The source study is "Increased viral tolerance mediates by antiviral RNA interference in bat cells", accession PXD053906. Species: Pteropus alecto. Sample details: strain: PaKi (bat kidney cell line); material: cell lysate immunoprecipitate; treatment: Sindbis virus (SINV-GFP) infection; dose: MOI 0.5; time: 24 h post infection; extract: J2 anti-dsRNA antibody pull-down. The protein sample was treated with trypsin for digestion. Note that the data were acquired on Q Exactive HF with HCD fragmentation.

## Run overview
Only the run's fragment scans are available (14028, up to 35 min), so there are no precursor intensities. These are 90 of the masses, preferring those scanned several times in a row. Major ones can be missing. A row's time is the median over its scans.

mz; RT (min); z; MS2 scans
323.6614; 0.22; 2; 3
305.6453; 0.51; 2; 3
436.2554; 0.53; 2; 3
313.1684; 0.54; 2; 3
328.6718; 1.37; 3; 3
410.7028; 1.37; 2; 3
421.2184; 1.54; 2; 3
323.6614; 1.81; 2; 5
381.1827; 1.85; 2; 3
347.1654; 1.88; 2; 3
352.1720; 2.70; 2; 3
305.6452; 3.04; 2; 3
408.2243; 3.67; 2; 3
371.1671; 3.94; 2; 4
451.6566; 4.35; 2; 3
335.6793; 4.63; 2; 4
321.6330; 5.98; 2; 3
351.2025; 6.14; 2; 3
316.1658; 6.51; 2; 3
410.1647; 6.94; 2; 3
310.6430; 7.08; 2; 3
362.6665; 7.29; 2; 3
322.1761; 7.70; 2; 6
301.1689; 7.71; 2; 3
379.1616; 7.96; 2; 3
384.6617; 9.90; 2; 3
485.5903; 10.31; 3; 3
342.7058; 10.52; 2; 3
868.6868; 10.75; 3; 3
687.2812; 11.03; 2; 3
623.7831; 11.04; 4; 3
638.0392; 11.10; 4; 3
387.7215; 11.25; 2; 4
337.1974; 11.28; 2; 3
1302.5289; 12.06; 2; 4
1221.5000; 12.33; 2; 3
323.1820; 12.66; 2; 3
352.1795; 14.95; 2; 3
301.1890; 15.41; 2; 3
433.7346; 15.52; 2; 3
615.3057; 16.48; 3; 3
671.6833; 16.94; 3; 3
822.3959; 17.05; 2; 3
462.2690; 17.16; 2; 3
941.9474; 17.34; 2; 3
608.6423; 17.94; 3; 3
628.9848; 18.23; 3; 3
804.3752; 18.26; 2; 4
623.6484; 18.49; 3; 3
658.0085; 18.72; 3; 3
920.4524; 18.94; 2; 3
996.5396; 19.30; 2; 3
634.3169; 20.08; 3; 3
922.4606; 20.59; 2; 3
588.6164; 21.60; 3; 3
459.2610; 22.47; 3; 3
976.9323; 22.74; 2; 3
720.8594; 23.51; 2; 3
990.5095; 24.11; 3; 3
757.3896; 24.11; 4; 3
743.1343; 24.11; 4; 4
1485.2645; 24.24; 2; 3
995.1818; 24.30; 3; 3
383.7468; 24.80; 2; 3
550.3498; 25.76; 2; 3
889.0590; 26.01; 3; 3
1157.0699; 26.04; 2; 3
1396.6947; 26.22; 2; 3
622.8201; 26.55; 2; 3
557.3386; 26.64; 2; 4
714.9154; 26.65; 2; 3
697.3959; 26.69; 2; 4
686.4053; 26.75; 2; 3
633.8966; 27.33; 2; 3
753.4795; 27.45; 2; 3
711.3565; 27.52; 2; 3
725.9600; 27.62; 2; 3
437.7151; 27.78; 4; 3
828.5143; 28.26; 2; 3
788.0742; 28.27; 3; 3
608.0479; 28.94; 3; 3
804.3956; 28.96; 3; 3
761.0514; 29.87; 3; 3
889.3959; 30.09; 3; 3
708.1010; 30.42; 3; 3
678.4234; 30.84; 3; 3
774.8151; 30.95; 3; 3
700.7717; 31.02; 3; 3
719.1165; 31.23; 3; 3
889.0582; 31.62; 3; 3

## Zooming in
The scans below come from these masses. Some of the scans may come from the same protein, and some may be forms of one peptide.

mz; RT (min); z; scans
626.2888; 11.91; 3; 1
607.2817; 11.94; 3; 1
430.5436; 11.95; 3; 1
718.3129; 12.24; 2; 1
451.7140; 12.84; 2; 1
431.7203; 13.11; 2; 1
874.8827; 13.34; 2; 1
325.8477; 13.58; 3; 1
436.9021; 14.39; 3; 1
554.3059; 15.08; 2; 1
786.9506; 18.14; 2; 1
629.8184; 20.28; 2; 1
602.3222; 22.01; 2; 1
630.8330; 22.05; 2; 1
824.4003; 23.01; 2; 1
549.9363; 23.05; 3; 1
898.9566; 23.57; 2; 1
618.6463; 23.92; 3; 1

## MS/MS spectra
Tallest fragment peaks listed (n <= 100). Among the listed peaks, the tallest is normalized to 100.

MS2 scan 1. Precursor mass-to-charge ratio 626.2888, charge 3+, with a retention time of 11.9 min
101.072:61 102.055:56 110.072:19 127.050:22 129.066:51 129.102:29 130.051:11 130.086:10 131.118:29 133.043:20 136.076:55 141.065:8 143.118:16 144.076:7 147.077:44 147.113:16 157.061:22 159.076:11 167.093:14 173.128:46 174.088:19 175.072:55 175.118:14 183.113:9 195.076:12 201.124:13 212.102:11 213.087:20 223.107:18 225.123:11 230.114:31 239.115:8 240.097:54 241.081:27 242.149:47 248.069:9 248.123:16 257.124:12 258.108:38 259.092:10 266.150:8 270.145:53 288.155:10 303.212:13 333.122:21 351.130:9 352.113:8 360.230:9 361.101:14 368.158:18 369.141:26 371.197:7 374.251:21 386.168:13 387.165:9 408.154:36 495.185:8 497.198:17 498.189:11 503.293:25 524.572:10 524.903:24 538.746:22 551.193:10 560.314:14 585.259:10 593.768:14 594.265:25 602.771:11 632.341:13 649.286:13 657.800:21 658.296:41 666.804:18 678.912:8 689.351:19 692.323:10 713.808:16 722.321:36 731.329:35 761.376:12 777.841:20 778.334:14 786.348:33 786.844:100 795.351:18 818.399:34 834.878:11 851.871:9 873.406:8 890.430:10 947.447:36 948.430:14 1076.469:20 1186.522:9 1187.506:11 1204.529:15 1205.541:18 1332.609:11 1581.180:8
Proposed peptide: SSLQEQQEEE[Carbamidomethyl]EEARK
How sure: 20%
Competing matches: SSLQEQQEEEE[Carbamidomethyl]EARK (confidence 20%); SSLQEQQEEEEE[Carbamidomethyl]ARK (confidence 15%); SSLQEQQEE[Carbamidomethyl]EEEARK (confidence 15%)
The fragments leave the site open.
Explained peaks (top candidate): y12-NH3^2 at 786.844, imm Q at 101.072, imm E at 102.055, b2 at 175.072, b3-H2O at 270.145, a2 at 147.077, y10-NH3^2 at 658.296, y7 at 947.447, y11-H2O^2 at 722.321, y11^2 at 731.329, y6 at 818.399, y12-H2O^2 at 786.348, y1-H2O at 129.102, y9-NH3^2 at 594.265, y4 at 503.293, y8^2 at 538.746, b2-H2O at 157.061, y3 at 374.251, y10-H2O^2 at 657.800, y8 at 1076.469, int(QEQ-H2O) at 368.158, y10^2 at 666.804, y12^2 at 795.351, y9+i at 1205.541, y1 at 147.113, y9 at 1204.529, y9-H2O^2 at 593.768, y5 at 632.341, y2 at 303.212, int(QEQ) at 386.168, y10 at 1332.609, y9^2 at 602.771, y9-NH3 at 1187.506, b3 at 288.155, y1-NH3 at 130.086, y9-H2O at 1186.522

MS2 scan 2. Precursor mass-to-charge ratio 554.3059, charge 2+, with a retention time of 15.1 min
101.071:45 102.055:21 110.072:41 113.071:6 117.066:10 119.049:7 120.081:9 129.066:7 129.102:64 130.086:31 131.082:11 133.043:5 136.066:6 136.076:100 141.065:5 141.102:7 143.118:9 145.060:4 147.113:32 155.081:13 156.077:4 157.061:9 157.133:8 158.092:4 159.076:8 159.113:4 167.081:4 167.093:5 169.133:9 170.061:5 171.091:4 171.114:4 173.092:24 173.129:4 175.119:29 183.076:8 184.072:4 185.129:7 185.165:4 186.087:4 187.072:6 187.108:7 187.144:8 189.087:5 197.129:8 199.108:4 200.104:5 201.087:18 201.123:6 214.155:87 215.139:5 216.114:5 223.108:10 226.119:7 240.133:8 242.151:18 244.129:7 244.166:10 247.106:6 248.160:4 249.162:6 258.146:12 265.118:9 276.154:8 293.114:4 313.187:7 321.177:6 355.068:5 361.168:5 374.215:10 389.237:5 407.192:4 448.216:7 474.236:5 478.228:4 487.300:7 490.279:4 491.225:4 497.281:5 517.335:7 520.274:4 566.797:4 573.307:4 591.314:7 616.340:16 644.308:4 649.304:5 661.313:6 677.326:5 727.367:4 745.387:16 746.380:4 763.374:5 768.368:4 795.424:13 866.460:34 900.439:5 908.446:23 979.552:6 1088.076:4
Proposed peptide: [Carbamidomethyl]-ALAYDKLEK
How sure: 85%
Explained peaks: imm Y at 136.076, a2 at 214.155, y1-H2O at 129.102, a1 at 101.071, y7 at 866.460, y1 at 147.113, y1-NH3 at 130.086, imm E at 102.055, b2 at 242.151, y6 at 795.424, y2-H2O at 258.146, y2 at 276.154, y4 at 517.335, b3 at 313.187, b1 at 129.066, y8 at 979.552, y3 at 389.237, y8^2 at 490.279, int(YDKL) at 520.274, int(AYDK) at 478.228, int(YDK) at 407.192

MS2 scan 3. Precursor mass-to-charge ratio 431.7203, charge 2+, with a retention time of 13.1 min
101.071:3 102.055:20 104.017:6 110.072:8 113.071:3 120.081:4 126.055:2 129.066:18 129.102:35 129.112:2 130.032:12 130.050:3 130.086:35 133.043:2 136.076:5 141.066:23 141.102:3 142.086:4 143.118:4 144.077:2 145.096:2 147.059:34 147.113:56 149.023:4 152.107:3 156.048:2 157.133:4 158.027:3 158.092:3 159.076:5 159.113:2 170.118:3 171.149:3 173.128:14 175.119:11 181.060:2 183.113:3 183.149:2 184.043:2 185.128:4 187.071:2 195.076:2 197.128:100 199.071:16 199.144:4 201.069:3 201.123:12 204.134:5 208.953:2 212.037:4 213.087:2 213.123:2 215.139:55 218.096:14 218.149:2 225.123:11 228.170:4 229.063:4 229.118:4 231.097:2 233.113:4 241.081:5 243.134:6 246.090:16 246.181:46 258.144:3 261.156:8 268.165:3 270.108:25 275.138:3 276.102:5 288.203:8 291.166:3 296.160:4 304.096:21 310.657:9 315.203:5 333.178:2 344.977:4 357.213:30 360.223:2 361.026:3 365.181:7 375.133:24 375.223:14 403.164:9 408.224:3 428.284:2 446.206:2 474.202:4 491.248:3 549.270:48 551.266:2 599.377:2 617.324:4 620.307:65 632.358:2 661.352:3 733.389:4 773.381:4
Proposed peptide: ELAC[Propionamide]EVK
How sure: 90%
Explained peaks: y5 at 620.307, y1 at 147.113, a2 at 215.139, y4 at 549.270, y2 at 246.181, y1-NH3 at 130.086, y1-H2O at 129.102, y3-H2O at 357.213, int(AC[Propionamide]E) at 375.133, a1 at 102.055, y3 at 375.223, b2-H2O at 225.123, y5^2 at 310.657, int(C[Propionamide]EV) at 403.164, b2 at 243.134, y2-H2O at 228.170, y6 at 733.389, int(AC[Propionamide]EV) at 474.202, b3-H2O at 296.160, y4^2 at 275.138

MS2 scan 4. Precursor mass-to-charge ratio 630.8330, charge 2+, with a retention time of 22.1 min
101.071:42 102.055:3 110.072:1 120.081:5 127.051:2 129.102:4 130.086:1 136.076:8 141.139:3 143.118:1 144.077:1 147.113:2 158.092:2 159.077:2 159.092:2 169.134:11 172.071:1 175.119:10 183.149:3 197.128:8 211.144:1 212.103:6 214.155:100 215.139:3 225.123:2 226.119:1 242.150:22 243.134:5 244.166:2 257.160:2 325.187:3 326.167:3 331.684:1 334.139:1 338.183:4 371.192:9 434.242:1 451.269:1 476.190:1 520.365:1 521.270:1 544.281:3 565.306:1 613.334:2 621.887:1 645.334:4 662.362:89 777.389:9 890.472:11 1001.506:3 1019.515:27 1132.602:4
Proposed peptide: [Carbamidomethyl]-ALELDPNLYR
How sure: 85%
Explained peaks: a2 at 214.155, y5 at 662.362, a1 at 101.071, y8 at 1019.515, b2 at 242.150, y7 at 890.472, y1 at 175.119, b3 at 371.192, y6 at 777.389, imm Y at 136.076, int(PN) at 212.103, int(LE) at 243.134, y5-NH3 at 645.334, y9 at 1132.602, y2 at 338.183, int(PNL) at 325.187, y8-H2O at 1001.506, int(LE-CO) at 215.139, imm E at 102.055, y1-NH3 at 158.092, int(LE-H2O) at 225.123, y5^2 at 331.684, y4 at 565.306, y3-NH3 at 434.242, y3 at 451.269

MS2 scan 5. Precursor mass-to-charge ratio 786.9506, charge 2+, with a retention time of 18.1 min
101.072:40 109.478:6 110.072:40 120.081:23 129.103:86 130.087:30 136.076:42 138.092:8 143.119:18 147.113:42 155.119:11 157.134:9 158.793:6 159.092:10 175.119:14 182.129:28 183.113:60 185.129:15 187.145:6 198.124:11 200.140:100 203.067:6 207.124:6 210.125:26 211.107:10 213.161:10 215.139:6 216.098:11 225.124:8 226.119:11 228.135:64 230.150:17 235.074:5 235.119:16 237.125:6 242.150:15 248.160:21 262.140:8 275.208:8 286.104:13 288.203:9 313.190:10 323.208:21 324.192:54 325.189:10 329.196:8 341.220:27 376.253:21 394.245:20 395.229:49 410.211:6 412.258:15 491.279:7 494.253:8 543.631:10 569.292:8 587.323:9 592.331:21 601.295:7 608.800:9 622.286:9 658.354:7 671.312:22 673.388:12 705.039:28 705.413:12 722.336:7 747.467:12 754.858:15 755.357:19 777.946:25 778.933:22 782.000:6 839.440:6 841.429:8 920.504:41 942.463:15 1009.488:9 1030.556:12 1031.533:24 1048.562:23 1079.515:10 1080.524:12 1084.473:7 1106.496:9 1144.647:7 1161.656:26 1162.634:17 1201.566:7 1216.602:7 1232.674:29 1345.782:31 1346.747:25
Proposed peptide: QVLALQSQLTDTKK
How sure: 99%
Explained peaks: a2 at 200.140, y1-H2O at 129.103, b2 at 228.135, b3-NH3 at 324.192, b4-NH3 at 395.229, y1 at 147.113, y8 at 920.504, a1 at 101.072, y12 at 1345.782, y1-NH3 at 130.087, y11 at 1232.674, b3 at 341.220, b2-H2O at 210.125, y10 at 1161.656, parent-H2O^2 at 777.946, y9-NH3 at 1031.533, y9 at 1048.562, y3 at 376.253, b3-H2O at 323.208, y5 at 592.331, b4-H2O at 394.245, int(TK) at 230.150, b4 at 412.258, int(LA) at 185.129, int(LQ) at 242.150, y6 at 705.413, y12^2 at 673.388, y9-H2O at 1030.556, int(QS) at 216.098, int(ALQ) at 313.190, int(VL) at 213.161, b2-NH3 at 211.107, int(LA-CO) at 157.134, y2 at 275.208, y4 at 491.279, int(LT-CO) at 187.145, int(LT) at 215.139

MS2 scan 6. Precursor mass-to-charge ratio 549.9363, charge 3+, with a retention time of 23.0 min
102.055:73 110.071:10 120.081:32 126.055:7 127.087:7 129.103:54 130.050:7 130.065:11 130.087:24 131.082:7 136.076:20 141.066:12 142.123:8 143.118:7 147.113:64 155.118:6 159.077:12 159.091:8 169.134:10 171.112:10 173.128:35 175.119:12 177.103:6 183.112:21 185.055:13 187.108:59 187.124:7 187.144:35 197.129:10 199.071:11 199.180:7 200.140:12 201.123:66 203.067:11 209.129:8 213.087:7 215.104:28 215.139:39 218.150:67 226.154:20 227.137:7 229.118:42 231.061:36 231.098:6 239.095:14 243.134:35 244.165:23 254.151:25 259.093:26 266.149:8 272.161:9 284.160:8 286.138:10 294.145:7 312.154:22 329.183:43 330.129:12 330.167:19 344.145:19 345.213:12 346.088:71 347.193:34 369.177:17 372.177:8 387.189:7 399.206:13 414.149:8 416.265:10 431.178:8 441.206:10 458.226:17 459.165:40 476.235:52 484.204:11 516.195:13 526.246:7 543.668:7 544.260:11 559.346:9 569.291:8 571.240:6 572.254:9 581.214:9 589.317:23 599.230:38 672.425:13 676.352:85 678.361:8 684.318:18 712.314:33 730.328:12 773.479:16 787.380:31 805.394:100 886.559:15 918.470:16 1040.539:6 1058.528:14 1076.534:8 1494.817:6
Proposed peptide: IDDDLGTIESLEEAK
How sure: 99%
Explained peaks: y7 at 805.394, y6 at 676.352, imm E at 102.055, int(DDD) at 346.088, y2 at 218.150, a2 at 201.123, y1 at 147.113, y1-H2O at 129.103, y4 at 476.235, y3-H2O at 329.183, b2 at 229.118, b4 at 459.165, int(TI) at 215.139, int(DD) at 231.061, int(TI-CO) at 187.144, int(IE) at 243.134, y3 at 347.193, b7-H2O at 712.314, y7-H2O at 787.380, int(EE) at 259.093, int(LGT-H2O) at 254.151, y1-NH3 at 130.087, y5 at 589.317, y3-NH3 at 330.167, b3 at 344.145, y4-H2O at 458.226, y8 at 918.470, y10-H2O at 1058.528, int(GT-H2O) at 141.066, int(EEA) at 330.129, b7 at 730.328, y2-H2O at 200.140, int(GT) at 159.077, parent-NH3^3 at 544.260, int(DD-CO) at 203.067, int(LG) at 171.112, int(DLG) at 286.138, int(TI-H2O) at 197.129, b5 at 572.254, int(LGT) at 272.161, a4 at 431.178, y10 at 1076.534, int(LEE) at 372.177, int(DLGT) at 387.189, int(GT-CO) at 131.082, int(LG-CO) at 143.118, int(EE-CO) at 231.098

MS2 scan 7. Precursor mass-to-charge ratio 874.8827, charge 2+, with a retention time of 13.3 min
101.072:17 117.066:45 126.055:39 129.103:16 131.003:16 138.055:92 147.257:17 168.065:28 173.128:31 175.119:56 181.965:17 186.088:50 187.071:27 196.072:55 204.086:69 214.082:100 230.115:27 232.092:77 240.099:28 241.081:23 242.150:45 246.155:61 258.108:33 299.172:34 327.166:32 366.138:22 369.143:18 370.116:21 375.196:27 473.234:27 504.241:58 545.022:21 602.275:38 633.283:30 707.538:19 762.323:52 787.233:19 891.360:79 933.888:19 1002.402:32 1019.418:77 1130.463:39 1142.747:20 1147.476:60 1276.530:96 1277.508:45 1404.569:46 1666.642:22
Proposed peptide: [Carbamidomethyl]-SSLQEQQEEEEEAR
How sure: 70%
Explained peaks: b2-H2O at 214.082, y10 at 1276.530, y7 at 891.360, y8 at 1019.418, b2 at 232.092, y2 at 246.155, y9 at 1147.476, y4 at 504.241, y1 at 175.119, y6 at 762.323, y11 at 1404.569, int(LQ) at 242.150, a1 at 117.066, y9-NH3 at 1130.463, b5 at 602.275, int(QE) at 258.108, y8-NH3 at 1002.402, b3-H2O at 327.166, y5 at 633.283, int(QE-H2O) at 240.099, y3 at 375.196, b4 at 473.234, int(QE-CO) at 230.115, imm Q at 101.072

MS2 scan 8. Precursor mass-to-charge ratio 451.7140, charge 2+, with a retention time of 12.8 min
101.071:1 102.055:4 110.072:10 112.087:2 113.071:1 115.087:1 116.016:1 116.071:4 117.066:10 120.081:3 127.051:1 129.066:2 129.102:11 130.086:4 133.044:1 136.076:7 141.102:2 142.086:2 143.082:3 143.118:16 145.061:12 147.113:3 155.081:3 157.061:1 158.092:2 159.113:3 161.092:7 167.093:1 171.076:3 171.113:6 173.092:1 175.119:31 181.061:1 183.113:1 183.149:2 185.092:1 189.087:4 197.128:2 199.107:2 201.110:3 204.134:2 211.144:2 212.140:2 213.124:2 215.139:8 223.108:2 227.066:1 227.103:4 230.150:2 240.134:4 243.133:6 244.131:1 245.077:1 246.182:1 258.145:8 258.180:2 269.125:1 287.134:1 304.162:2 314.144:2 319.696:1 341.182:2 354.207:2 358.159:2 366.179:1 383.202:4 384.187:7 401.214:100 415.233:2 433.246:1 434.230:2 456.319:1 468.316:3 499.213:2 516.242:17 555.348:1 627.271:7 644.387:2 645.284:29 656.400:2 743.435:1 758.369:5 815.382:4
Proposed peptide: SGLEDPER
How sure: 99%
Explained peaks: y3 at 401.214, y1 at 175.119, y5 at 645.284, y4 at 516.242, int(GL-CO) at 143.118, b2 at 145.061, a2 at 117.066, b3 at 258.145, int(LE-CO) at 215.139, y3-NH3 at 384.187, y5-H2O at 627.271, int(GL) at 171.113, int(LE) at 243.133, y6 at 758.369, y7 at 815.382, b3-H2O at 240.134, y3-H2O at 383.202, imm E at 102.055, int(PE) at 227.103, y4-NH3 at 499.213, int(LED) at 358.159, y1-NH3 at 158.092, y2 at 304.162, imm R-NH3 at 112.087, int(PE-CO) at 199.107, y5-H2O^2 at 314.144, a3 at 230.150, int(ED-H2O) at 227.066, b2-H2O at 127.051, int(ED) at 245.077, y2-NH3 at 287.134

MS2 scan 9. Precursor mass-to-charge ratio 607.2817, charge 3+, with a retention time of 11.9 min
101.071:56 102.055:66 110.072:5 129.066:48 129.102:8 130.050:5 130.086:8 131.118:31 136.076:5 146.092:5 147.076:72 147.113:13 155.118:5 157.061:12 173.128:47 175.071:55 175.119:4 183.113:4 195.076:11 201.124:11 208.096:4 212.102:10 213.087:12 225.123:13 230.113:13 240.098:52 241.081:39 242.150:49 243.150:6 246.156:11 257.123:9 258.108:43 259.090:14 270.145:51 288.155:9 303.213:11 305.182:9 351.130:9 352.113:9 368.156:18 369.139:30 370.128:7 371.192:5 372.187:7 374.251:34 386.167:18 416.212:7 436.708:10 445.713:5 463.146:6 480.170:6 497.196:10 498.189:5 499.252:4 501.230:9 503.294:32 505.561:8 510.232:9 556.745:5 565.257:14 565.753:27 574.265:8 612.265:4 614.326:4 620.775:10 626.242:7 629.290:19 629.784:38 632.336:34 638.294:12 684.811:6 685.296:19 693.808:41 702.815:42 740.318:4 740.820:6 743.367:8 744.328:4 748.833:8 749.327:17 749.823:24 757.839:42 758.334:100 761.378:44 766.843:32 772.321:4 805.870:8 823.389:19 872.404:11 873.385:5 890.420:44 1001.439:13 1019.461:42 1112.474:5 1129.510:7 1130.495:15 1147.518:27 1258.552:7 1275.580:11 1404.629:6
Proposed peptide: SSLQEQQEEEEEARK
How sure: 99%
Explained peaks: y12-NH3^2 at 758.334, a2 at 147.076, imm E at 102.055, imm Q at 101.071, b2 at 175.071, int(QE-H2O) at 240.098, b3-H2O at 270.145, int(LQ) at 242.150, int(SL-CO) at 173.128, y7 at 890.420, y6 at 761.378, int(QE) at 258.108, y8 at 1019.461, y11^2 at 702.815, y12-H2O^2 at 757.839, y11-H2O^2 at 693.808, int(EE-H2O) at 241.081, y10-NH3^2 at 629.784, y5 at 632.336, y3 at 374.251, y12^2 at 766.843, y4 at 503.294, y9-NH3^2 at 565.753, y9 at 1147.518, y10-H2O^2 at 629.290, y13^2 at 823.389, int(QEQ-H2O) at 368.156, int(QEQ) at 386.167, y9-NH3 at 1130.495, y9-H2O^2 at 565.257, int(EE) at 259.090, y1 at 147.113, int(QE-CO) at 230.113, b2-H2O at 157.061, y10^2 at 638.294, int(SL) at 201.124, y10 at 1275.580, y2 at 303.213, y7-H2O at 872.404, y7-H2O^2 at 436.708, int(QQ) at 257.123, y8-H2O^2 at 501.230, y8^2 at 510.232, b3 at 288.155, y9^2 at 574.265, y1-NH3 at 130.086, y6-H2O at 743.367, y1-H2O at 129.102, y10-NH3 at 1258.552, y6-H2O^2 at 372.187, y9-H2O at 1129.510, b4 at 416.212, y11 at 1404.629, int(LQE) at 371.192, y7^2 at 445.713, int(SL-H2O) at 183.113, y5-H2O at 614.326, int(LQEQ) at 499.252

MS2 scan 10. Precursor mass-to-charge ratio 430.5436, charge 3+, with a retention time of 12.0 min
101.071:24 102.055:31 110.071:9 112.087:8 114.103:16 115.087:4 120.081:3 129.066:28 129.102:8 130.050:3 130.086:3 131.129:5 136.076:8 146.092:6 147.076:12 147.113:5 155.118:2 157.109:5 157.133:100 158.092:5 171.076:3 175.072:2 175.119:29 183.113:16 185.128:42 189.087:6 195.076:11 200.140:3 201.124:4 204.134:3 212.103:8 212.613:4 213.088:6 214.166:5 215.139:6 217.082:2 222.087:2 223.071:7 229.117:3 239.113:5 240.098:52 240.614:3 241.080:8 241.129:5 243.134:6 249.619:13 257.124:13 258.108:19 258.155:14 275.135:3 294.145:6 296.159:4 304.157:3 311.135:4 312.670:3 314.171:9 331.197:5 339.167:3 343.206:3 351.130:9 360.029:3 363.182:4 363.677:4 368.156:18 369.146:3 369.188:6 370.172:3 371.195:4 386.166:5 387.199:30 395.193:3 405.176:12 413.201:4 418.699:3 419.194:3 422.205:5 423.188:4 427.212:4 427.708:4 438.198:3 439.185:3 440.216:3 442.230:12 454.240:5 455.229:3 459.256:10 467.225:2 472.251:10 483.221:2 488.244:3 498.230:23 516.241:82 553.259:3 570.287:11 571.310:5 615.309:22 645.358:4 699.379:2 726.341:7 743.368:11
Proposed peptide: ALEQQVEEM[Carbamidomethyl]R
How sure: 60%
Competing matches: ALEQQVEE[Carbamidomethyl]MR (confidence 5%); ALEQQVE[Carbamidomethyl]EMR (confidence 5%)
The fragments leave the site open.
Explained peaks (top candidate): a2 at 157.133, b2 at 185.128, imm E at 102.055, y1 at 175.119, imm Q at 101.071, int(EQQ-H2O) at 368.156, b4 at 442.230, b5 at 570.287, b3 at 314.171, imm R-NH3 at 112.087, int(EQQ) at 386.166, y1-H2O at 157.109, y1-NH3 at 158.092, y2 at 363.182, b3-H2O at 296.159, int(LEQ) at 371.195, y4^2 at 311.135

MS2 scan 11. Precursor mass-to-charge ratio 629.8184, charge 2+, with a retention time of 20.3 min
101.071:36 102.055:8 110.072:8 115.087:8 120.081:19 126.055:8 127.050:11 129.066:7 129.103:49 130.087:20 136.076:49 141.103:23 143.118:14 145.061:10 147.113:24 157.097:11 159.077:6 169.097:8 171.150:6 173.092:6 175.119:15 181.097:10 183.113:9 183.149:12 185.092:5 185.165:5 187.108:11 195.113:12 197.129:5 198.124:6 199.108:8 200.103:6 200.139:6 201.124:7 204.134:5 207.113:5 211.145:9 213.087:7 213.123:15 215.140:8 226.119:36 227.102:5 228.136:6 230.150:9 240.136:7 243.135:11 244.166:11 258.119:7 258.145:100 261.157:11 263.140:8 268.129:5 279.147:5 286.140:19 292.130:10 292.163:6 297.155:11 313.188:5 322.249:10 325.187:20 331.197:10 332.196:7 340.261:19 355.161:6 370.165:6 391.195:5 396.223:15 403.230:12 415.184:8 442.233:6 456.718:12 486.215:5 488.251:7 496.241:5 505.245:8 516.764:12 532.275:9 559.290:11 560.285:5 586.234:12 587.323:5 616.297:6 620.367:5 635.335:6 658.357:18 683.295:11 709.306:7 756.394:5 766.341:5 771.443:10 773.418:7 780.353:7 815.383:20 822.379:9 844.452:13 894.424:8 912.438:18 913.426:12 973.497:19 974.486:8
Proposed peptide: [Carbamidomethyl]-DLEAQIEAANK
How sure: 45%
Competing matches: D[Carbamidomethyl]LEAQIEAANK (confidence 25%)
The fragments leave the site open.
Explained peaks (top candidate): a2 at 258.145, y1-H2O at 129.103, imm Q at 101.071, y1 at 147.113, y1-NH3 at 130.087, b2 at 286.140, y9 at 973.497, y8 at 844.452, y4 at 403.230, y2 at 261.157, a1 at 145.061, y5 at 532.275, b3 at 415.184, imm E at 102.055, y3 at 332.196, y7 at 773.418, int(LEAQ) at 442.233, int(AQI) at 313.188, b2-H2O at 268.129, b4 at 486.215, y7-NH3 at 756.394

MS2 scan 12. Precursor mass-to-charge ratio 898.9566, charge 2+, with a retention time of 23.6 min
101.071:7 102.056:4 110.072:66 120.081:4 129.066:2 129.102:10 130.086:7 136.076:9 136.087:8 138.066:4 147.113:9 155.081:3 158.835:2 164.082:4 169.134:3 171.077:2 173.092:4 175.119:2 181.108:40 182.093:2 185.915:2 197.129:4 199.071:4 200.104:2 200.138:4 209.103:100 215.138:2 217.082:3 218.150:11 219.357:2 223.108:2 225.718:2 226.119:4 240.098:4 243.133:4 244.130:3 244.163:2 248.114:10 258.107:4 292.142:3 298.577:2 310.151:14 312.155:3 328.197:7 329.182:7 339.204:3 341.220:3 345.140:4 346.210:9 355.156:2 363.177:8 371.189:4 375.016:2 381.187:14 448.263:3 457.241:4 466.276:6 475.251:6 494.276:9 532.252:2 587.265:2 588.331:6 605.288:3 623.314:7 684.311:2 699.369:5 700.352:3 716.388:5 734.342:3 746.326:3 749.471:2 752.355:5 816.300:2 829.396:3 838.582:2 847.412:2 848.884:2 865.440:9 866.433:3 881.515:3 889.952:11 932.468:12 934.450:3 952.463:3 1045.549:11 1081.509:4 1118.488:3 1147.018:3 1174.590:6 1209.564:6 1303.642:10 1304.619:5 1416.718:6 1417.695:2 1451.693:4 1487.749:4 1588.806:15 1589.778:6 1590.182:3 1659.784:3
Proposed peptide: HATALEELSEQLEQAK
How sure: 99%
Explained peaks: b2 at 209.103, imm H at 110.072, a2 at 181.108, y14 at 1588.806, b4 at 381.187, b3 at 310.151, y8 at 932.468, parent-H2O^2 at 889.952, y2 at 218.150, y9 at 1045.549, y1-H2O at 129.102, y11 at 1303.642, y1 at 147.113, b5 at 494.276, y3 at 346.210, b8 at 865.440, b4-H2O at 363.177, y1-NH3 at 130.086, y3-NH3 at 329.182, b6 at 623.314, imm Q at 101.071, y3-H2O at 328.197, y12 at 1416.718, b11 at 1209.564, a5 at 466.276, y10 at 1174.590, y5 at 588.331, y4 at 475.251, y6-NH3 at 699.369, b7 at 752.355, y6 at 716.388, int(AT) at 173.092, int(SEQ) at 345.140, y13 at 1487.749, int(EQL) at 371.189, int(ATA-H2O) at 226.119, imm E at 102.056, int(SE-H2O) at 199.071, y2-H2O at 200.138, int(EQ-H2O) at 240.098, int(EQ) at 258.107, b13 at 1451.693, b10 at 1081.509, y4-H2O at 457.241, int(LE) at 243.133, int(AT-H2O) at 155.081, b9 at 952.463, y12-NH3^2 at 700.352, b9-H2O at 934.450, b7-H2O at 734.342, int(SE) at 217.082, b11^2 at 605.288, int(ATA) at 244.130, b3-H2O at 292.142, b10-H2O^2 at 532.252, int(QA) at 200.104, int(LE-CO) at 215.138

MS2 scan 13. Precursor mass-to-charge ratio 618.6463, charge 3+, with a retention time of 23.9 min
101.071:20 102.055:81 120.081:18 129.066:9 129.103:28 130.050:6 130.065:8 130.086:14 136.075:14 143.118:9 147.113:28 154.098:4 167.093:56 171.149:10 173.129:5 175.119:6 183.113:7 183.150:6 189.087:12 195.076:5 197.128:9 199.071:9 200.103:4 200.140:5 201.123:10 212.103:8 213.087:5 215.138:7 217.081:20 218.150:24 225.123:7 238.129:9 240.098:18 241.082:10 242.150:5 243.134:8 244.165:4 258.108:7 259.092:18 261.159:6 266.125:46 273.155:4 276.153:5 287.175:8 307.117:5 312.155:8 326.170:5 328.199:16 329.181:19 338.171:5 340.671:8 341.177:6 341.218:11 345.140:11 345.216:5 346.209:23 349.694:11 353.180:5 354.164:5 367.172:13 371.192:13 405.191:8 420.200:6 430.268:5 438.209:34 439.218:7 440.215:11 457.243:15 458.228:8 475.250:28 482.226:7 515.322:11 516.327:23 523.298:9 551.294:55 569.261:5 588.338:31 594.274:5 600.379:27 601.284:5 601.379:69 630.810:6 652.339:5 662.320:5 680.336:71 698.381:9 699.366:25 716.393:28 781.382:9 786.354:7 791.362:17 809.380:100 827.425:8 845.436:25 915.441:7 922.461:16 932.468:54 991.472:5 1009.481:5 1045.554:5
Compared with scan 12, this peptide measures about 57.02 Da heavier. Shared peaks include scan 12's y1, y2, y3, y4, y5, y6, y8 and y9. Shifted by that mass: that scan's b2 to 266.125, b3 to 367.172, b4 to 438.209, b5 to 551.294, b6 to 680.336.
Proposed peptide: H[Carbamidomethyl]ATALEELSEQLEQAK
How sure: 60%
Competing matches: [Carbamidomethyl]-HATALEELSEQLEQAK (confidence 10%)
The fragments leave the site open.
Explained peaks (top candidate): b7 at 809.380, imm E at 102.055, b6 at 680.336, a1 at 167.093, b5 at 551.294, y8 at 932.468, b2 at 266.125, b4 at 438.209, y5 at 588.338, y1 at 147.113, y6 at 716.393, y4 at 475.250, y1-H2O at 129.103, y6-NH3 at 699.366, y7 at 845.436, y2 at 218.150, y3 at 346.209, int(SE) at 217.081, imm Q at 101.071, y3-NH3 at 329.181, int(EQ-H2O) at 240.098, int(EE) at 259.092, b7-H2O at 791.362, y3-H2O at 328.199, b8 at 922.461, y4-H2O at 457.243, y1-NH3 at 130.086, b3 at 367.172, int(EQL) at 371.192, int(SE-CO) at 189.087, y6-H2O^2 at 349.694, int(SEQ) at 345.140, y2-NH3 at 201.123, int(EE-H2O) at 241.082, int(SE-H2O) at 199.071, y4^2 at 238.129, a5 at 523.298, y6-H2O at 698.381, a7 at 781.382, b7^2 at 405.191, int(LE) at 243.134, y7-H2O at 827.425, y4-NH3 at 458.228, b6^2 at 340.671, int(LE-H2O) at 225.123, y8-NH3 at 915.441, int(EQ) at 258.108, int(LE-CO) at 215.138, b4-H2O at 420.200, b6-H2O at 662.320, b5^2 at 276.153, y9 at 1045.554, a6 at 652.339, int(EQL-H2O) at 353.180, int(QL) at 242.150, y2-H2O at 200.140, int(QA) at 200.103

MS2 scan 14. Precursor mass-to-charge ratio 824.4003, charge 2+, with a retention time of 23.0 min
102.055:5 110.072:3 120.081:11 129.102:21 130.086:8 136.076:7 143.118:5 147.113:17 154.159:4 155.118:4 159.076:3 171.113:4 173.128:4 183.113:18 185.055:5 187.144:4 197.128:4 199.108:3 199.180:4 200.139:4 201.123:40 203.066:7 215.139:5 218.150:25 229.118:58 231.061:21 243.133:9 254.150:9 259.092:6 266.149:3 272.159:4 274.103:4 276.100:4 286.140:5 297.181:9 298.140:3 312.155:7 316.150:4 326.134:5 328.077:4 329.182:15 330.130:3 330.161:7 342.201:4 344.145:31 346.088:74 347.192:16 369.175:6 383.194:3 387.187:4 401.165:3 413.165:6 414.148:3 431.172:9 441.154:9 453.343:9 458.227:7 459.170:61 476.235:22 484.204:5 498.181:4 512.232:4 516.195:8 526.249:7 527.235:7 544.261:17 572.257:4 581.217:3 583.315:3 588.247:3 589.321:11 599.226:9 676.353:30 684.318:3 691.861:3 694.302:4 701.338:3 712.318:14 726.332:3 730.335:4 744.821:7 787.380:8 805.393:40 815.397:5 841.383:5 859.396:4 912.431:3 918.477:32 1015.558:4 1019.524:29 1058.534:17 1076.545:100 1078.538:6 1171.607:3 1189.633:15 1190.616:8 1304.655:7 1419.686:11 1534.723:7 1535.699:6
The same neutral mass as scan 6, in a different charge state and at about the same time. Shared peaks include that scan's y2, y3, y4, y5, y6, y7, y8 and y10.
Proposed peptide: IDDDLGTIESLEEAK
How sure: 99%
Explained peaks: y10 at 1076.545, int(DDD) at 346.088, b4 at 459.170, b2 at 229.118, a2 at 201.123, y7 at 805.393, y8 at 918.477, b3 at 344.145, y6 at 676.353, y9 at 1019.524, y2 at 218.150, y4 at 476.235, y1-H2O at 129.102, int(DD) at 231.061, y10-H2O at 1058.534, y1 at 147.113, a5 at 544.261, y3 at 347.192, y3-H2O at 329.182, y11 at 1189.633, b7-H2O at 712.318, y5 at 589.321, y13 at 1419.686, int(IE) at 243.133, int(LGT-H2O) at 254.150, y1-NH3 at 130.086, y7-H2O at 787.380, y14 at 1534.723, y12 at 1304.655, y4-H2O at 458.227, int(DD-CO) at 203.066, int(EE) at 259.092, int(LG-CO) at 143.118, int(TI) at 215.139, int(DLG) at 286.140, imm E at 102.055, parent-H2O^2 at 815.397, b3-H2O at 326.134, b5 at 572.257, int(LGT) at 272.159, y2-H2O at 200.139, int(TI-H2O) at 197.128, int(TI-CO) at 187.144, int(LG) at 171.113, int(DLGT) at 387.187, a3 at 316.150, int(DDLG) at 401.165, int(EEA) at 330.130, y13-H2O^2 at 701.338, int(GT) at 159.076

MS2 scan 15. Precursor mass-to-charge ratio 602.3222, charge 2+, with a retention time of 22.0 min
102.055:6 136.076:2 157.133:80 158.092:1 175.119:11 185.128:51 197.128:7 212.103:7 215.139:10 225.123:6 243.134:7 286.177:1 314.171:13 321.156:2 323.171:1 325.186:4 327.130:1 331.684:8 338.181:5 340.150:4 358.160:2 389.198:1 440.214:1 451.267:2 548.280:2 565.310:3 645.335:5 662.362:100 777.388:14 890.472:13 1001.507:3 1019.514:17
Compared with scan 4, the neutral mass is about 57.02 Da lighter. Shared peaks include scan 4's y2, y3, y4, y5, y5^2, y6, y7 and y8. Moved by the same mass: that scan's b2 to 185.128, b3 to 314.171.
Proposed peptide: ALELDPNLYR
How sure: 99%
Explained peaks: y5 at 662.362, a2 at 157.133, b2 at 185.128, y8 at 1019.514, y6 at 777.388, b3 at 314.171, y7 at 890.472, y1 at 175.119, int(LE-CO) at 215.139, y5^2 at 331.684, int(PN) at 212.103, int(LE) at 243.134, int(LE-H2O) at 225.123, imm E at 102.055, y5-NH3 at 645.335, y2 at 338.181, int(ELD-H2O) at 340.150, int(PNL) at 325.186, y4 at 565.310, y8-H2O at 1001.507, y3 at 451.267, imm Y at 136.076, y2-NH3 at 321.156, y4-NH3 at 548.280, int(ELD) at 358.160, a3 at 286.177, y1-NH3 at 158.092, y5-NH3^2 at 323.171, int(DPN) at 327.130, y6^2 at 389.198, int(LDPN) at 440.214

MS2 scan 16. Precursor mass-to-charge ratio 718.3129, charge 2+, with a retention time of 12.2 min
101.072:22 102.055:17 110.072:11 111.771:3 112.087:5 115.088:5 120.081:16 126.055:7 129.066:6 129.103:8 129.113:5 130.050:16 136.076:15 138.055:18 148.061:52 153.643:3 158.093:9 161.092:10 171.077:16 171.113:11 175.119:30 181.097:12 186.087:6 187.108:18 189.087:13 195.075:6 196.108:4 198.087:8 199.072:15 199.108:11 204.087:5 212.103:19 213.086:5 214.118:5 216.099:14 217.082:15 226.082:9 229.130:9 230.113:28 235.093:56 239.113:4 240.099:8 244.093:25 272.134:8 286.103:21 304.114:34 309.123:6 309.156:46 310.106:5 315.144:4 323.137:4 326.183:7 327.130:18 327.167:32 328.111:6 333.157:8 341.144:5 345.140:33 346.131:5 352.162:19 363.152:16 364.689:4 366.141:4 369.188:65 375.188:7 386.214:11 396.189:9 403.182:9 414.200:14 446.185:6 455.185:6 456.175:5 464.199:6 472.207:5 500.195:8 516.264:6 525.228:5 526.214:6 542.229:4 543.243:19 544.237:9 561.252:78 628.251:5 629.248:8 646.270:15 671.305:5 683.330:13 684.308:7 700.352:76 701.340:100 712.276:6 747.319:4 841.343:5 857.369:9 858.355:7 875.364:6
Proposed peptide: TSDVNETQPTQSE
How sure: 99%
Explained peaks: y5 at 561.252, y2 at 235.093, y1 at 148.061, int(TQP-H2O) at 309.156, b3 at 304.114, y3-H2O at 345.140, int(TQP) at 327.167, imm Q at 101.072, b3-H2O at 286.103, y5-H2O at 543.243, imm E at 102.055, y3 at 363.152, y1-H2O at 130.050, b2-H2O at 171.077, y2-H2O at 217.082, b6 at 646.270, int(PTQS) at 414.200, b2 at 189.087, a2 at 161.092, b8-H2O at 857.369, b4 at 403.182, b5-NH3 at 500.195, b6-NH3 at 629.248, b8-NH3 at 858.355, a4 at 375.188, y4-H2O at 446.185, y4 at 464.199, b6-H2O at 628.251, y6-H2O at 671.305, b7 at 747.319

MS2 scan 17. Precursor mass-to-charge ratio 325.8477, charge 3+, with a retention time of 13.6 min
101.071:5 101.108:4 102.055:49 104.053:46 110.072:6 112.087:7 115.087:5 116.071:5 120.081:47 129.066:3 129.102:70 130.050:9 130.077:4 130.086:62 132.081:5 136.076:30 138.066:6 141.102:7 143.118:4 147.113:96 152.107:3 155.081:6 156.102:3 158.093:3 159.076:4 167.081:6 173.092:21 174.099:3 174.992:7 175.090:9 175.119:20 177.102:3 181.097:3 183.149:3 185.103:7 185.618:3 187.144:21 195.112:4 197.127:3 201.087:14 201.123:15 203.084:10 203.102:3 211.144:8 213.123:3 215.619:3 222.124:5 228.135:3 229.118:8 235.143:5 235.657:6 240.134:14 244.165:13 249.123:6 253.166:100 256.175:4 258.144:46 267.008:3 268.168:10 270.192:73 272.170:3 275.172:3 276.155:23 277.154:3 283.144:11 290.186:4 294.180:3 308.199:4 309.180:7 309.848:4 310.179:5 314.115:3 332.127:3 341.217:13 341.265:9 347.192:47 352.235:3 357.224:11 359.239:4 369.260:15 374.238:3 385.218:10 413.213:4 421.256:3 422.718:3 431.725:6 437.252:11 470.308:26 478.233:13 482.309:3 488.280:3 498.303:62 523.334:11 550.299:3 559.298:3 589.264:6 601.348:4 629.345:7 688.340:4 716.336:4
Proposed peptide: LRVEMAEK
How sure: 99%
Explained peaks: b2-NH3 at 253.166, y1 at 147.113, b2 at 270.192, y1-H2O at 129.102, b4 at 498.303, y1-NH3 at 130.086, imm E at 102.055, y3 at 347.192, imm M at 104.053, y2-H2O at 258.144, a4 at 470.308, y2 at 276.155, int(AE-CO) at 173.092, int(VE-CO) at 201.123, b3 at 369.260, int(AE) at 201.087, y4 at 478.233, int(RVE) at 385.218, int(MA) at 203.084, int(MA-CO) at 175.090, a3 at 341.265, int(VE) at 229.118, imm R-NH3 at 112.087, b5 at 629.345, y5-H2O at 589.264, y7^2 at 431.725, int(RV) at 256.175, a5 at 601.348, imm K at 101.108, y7-H2O^2 at 422.718, int(EMA) at 332.127, b3-NH3 at 352.235, y3^2 at 174.099, int(EMA-H2O) at 314.115

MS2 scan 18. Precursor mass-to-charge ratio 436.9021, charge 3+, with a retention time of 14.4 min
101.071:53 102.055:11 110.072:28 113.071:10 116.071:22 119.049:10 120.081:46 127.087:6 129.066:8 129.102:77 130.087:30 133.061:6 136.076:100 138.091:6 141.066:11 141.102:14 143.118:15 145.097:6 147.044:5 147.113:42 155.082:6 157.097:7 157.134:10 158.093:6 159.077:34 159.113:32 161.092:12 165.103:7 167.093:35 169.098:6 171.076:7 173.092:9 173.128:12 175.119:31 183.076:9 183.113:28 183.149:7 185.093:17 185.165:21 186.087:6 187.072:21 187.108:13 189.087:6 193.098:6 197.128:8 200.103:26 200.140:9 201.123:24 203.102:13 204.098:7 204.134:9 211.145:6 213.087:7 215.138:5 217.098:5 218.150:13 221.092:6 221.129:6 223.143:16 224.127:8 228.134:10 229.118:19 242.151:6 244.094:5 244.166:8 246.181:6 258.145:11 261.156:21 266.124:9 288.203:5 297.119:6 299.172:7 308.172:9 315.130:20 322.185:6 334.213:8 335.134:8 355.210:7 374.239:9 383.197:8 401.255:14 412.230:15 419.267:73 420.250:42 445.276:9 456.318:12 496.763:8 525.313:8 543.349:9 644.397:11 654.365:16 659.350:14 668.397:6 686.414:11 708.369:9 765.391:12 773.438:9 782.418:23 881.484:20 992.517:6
Proposed peptide: LDAQVQELH[Carbamidomethyl]AK
How sure: 75%
Explained peaks: y1-H2O at 129.102, imm Q at 101.071, y1 at 147.113, y1-NH3 at 130.087, imm H at 110.072, a2 at 201.123, y6 at 782.418, y7 at 881.484, b2 at 229.118, y5 at 654.365, y3 at 412.230, y2 at 218.150, y6-NH3 at 765.391, imm E at 102.055, y2-H2O at 200.140, y6-NH3^2 at 383.197, y4 at 525.313, y8-NH3^2 at 496.763, y8-NH3 at 992.517

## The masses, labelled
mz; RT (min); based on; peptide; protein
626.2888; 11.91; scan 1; SSLQEQQEEE[Carbamidomethyl]EEARK (only a guess); Myosin-10 (L5JXR9), if the peptide is right
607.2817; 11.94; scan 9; SSLQEQQEEEEEARK; Myosin-10 (L5JXR9)
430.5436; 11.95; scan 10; ALEQQVEEM[Carbamidomethyl]R (uncertain); Myosin-10 (L5JXR9), if the peptide is right
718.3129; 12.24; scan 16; TSDVNETQPTQSE; Myosin-10 (L5JXR9)
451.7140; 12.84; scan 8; SGLEDPER; Myosin-10 (L5JXR9)
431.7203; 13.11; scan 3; ELAC[Propionamide]EVK; Myosin-10 (L5JXR9)
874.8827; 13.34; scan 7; [Carbamidomethyl]-SSLQEQQEEEEEAR (uncertain); Myosin-10 (L5JXR9), if the peptide is right
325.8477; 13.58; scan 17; LRVEMAEK; Myosin-10 (L5JXR9)
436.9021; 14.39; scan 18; LDAQVQELH[Carbamidomethyl]AK (uncertain); Myosin-10 (L5JXR9), if the peptide is right
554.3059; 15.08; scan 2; [Carbamidomethyl]-ALAYDKLEK; Myosin-10 (L5JXR9)
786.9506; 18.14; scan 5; QVLALQSQLTDTKK; Myosin-10 (L5JXR9)
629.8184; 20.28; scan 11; [Carbamidomethyl]-DLEAQIEAANK (only a guess); Myosin-10 (L5JXR9), if the peptide is right
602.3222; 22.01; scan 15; ALELDPNLYR; Myosin-10 (L5JXR9)
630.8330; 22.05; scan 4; [Carbamidomethyl]-ALELDPNLYR; Myosin-10 (L5JXR9)
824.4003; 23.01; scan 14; IDDDLGTIESLEEAK; Myosin-10 (L5JXR9)
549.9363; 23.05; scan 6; IDDDLGTIESLEEAK; Myosin-10 (L5JXR9)
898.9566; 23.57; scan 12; HATALEELSEQLEQAK; Myosin-10 (L5JXR9)
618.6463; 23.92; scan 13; H[Carbamidomethyl]ATALEELSEQLEQAK (uncertain); Myosin-10 (L5JXR9), if the peptide is right

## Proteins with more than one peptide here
- Scans 2, 3, 4, 5, 6, 8, 9, 12, 14, 15, 16 and 17: 10 peptides of Myosin-10 (PAL_GLEAN10010236, L5JXR9). These scans cover residues 33-40, 781-790, 1229-1244, 1263-1269, 1302-1309, 1374-1388, 1393-1406, 1408-1422, 1440-1448 and 1992-2004 of its 2004 residues. Scans 1, 7, 10, 11, 13 and 18 may belong here too.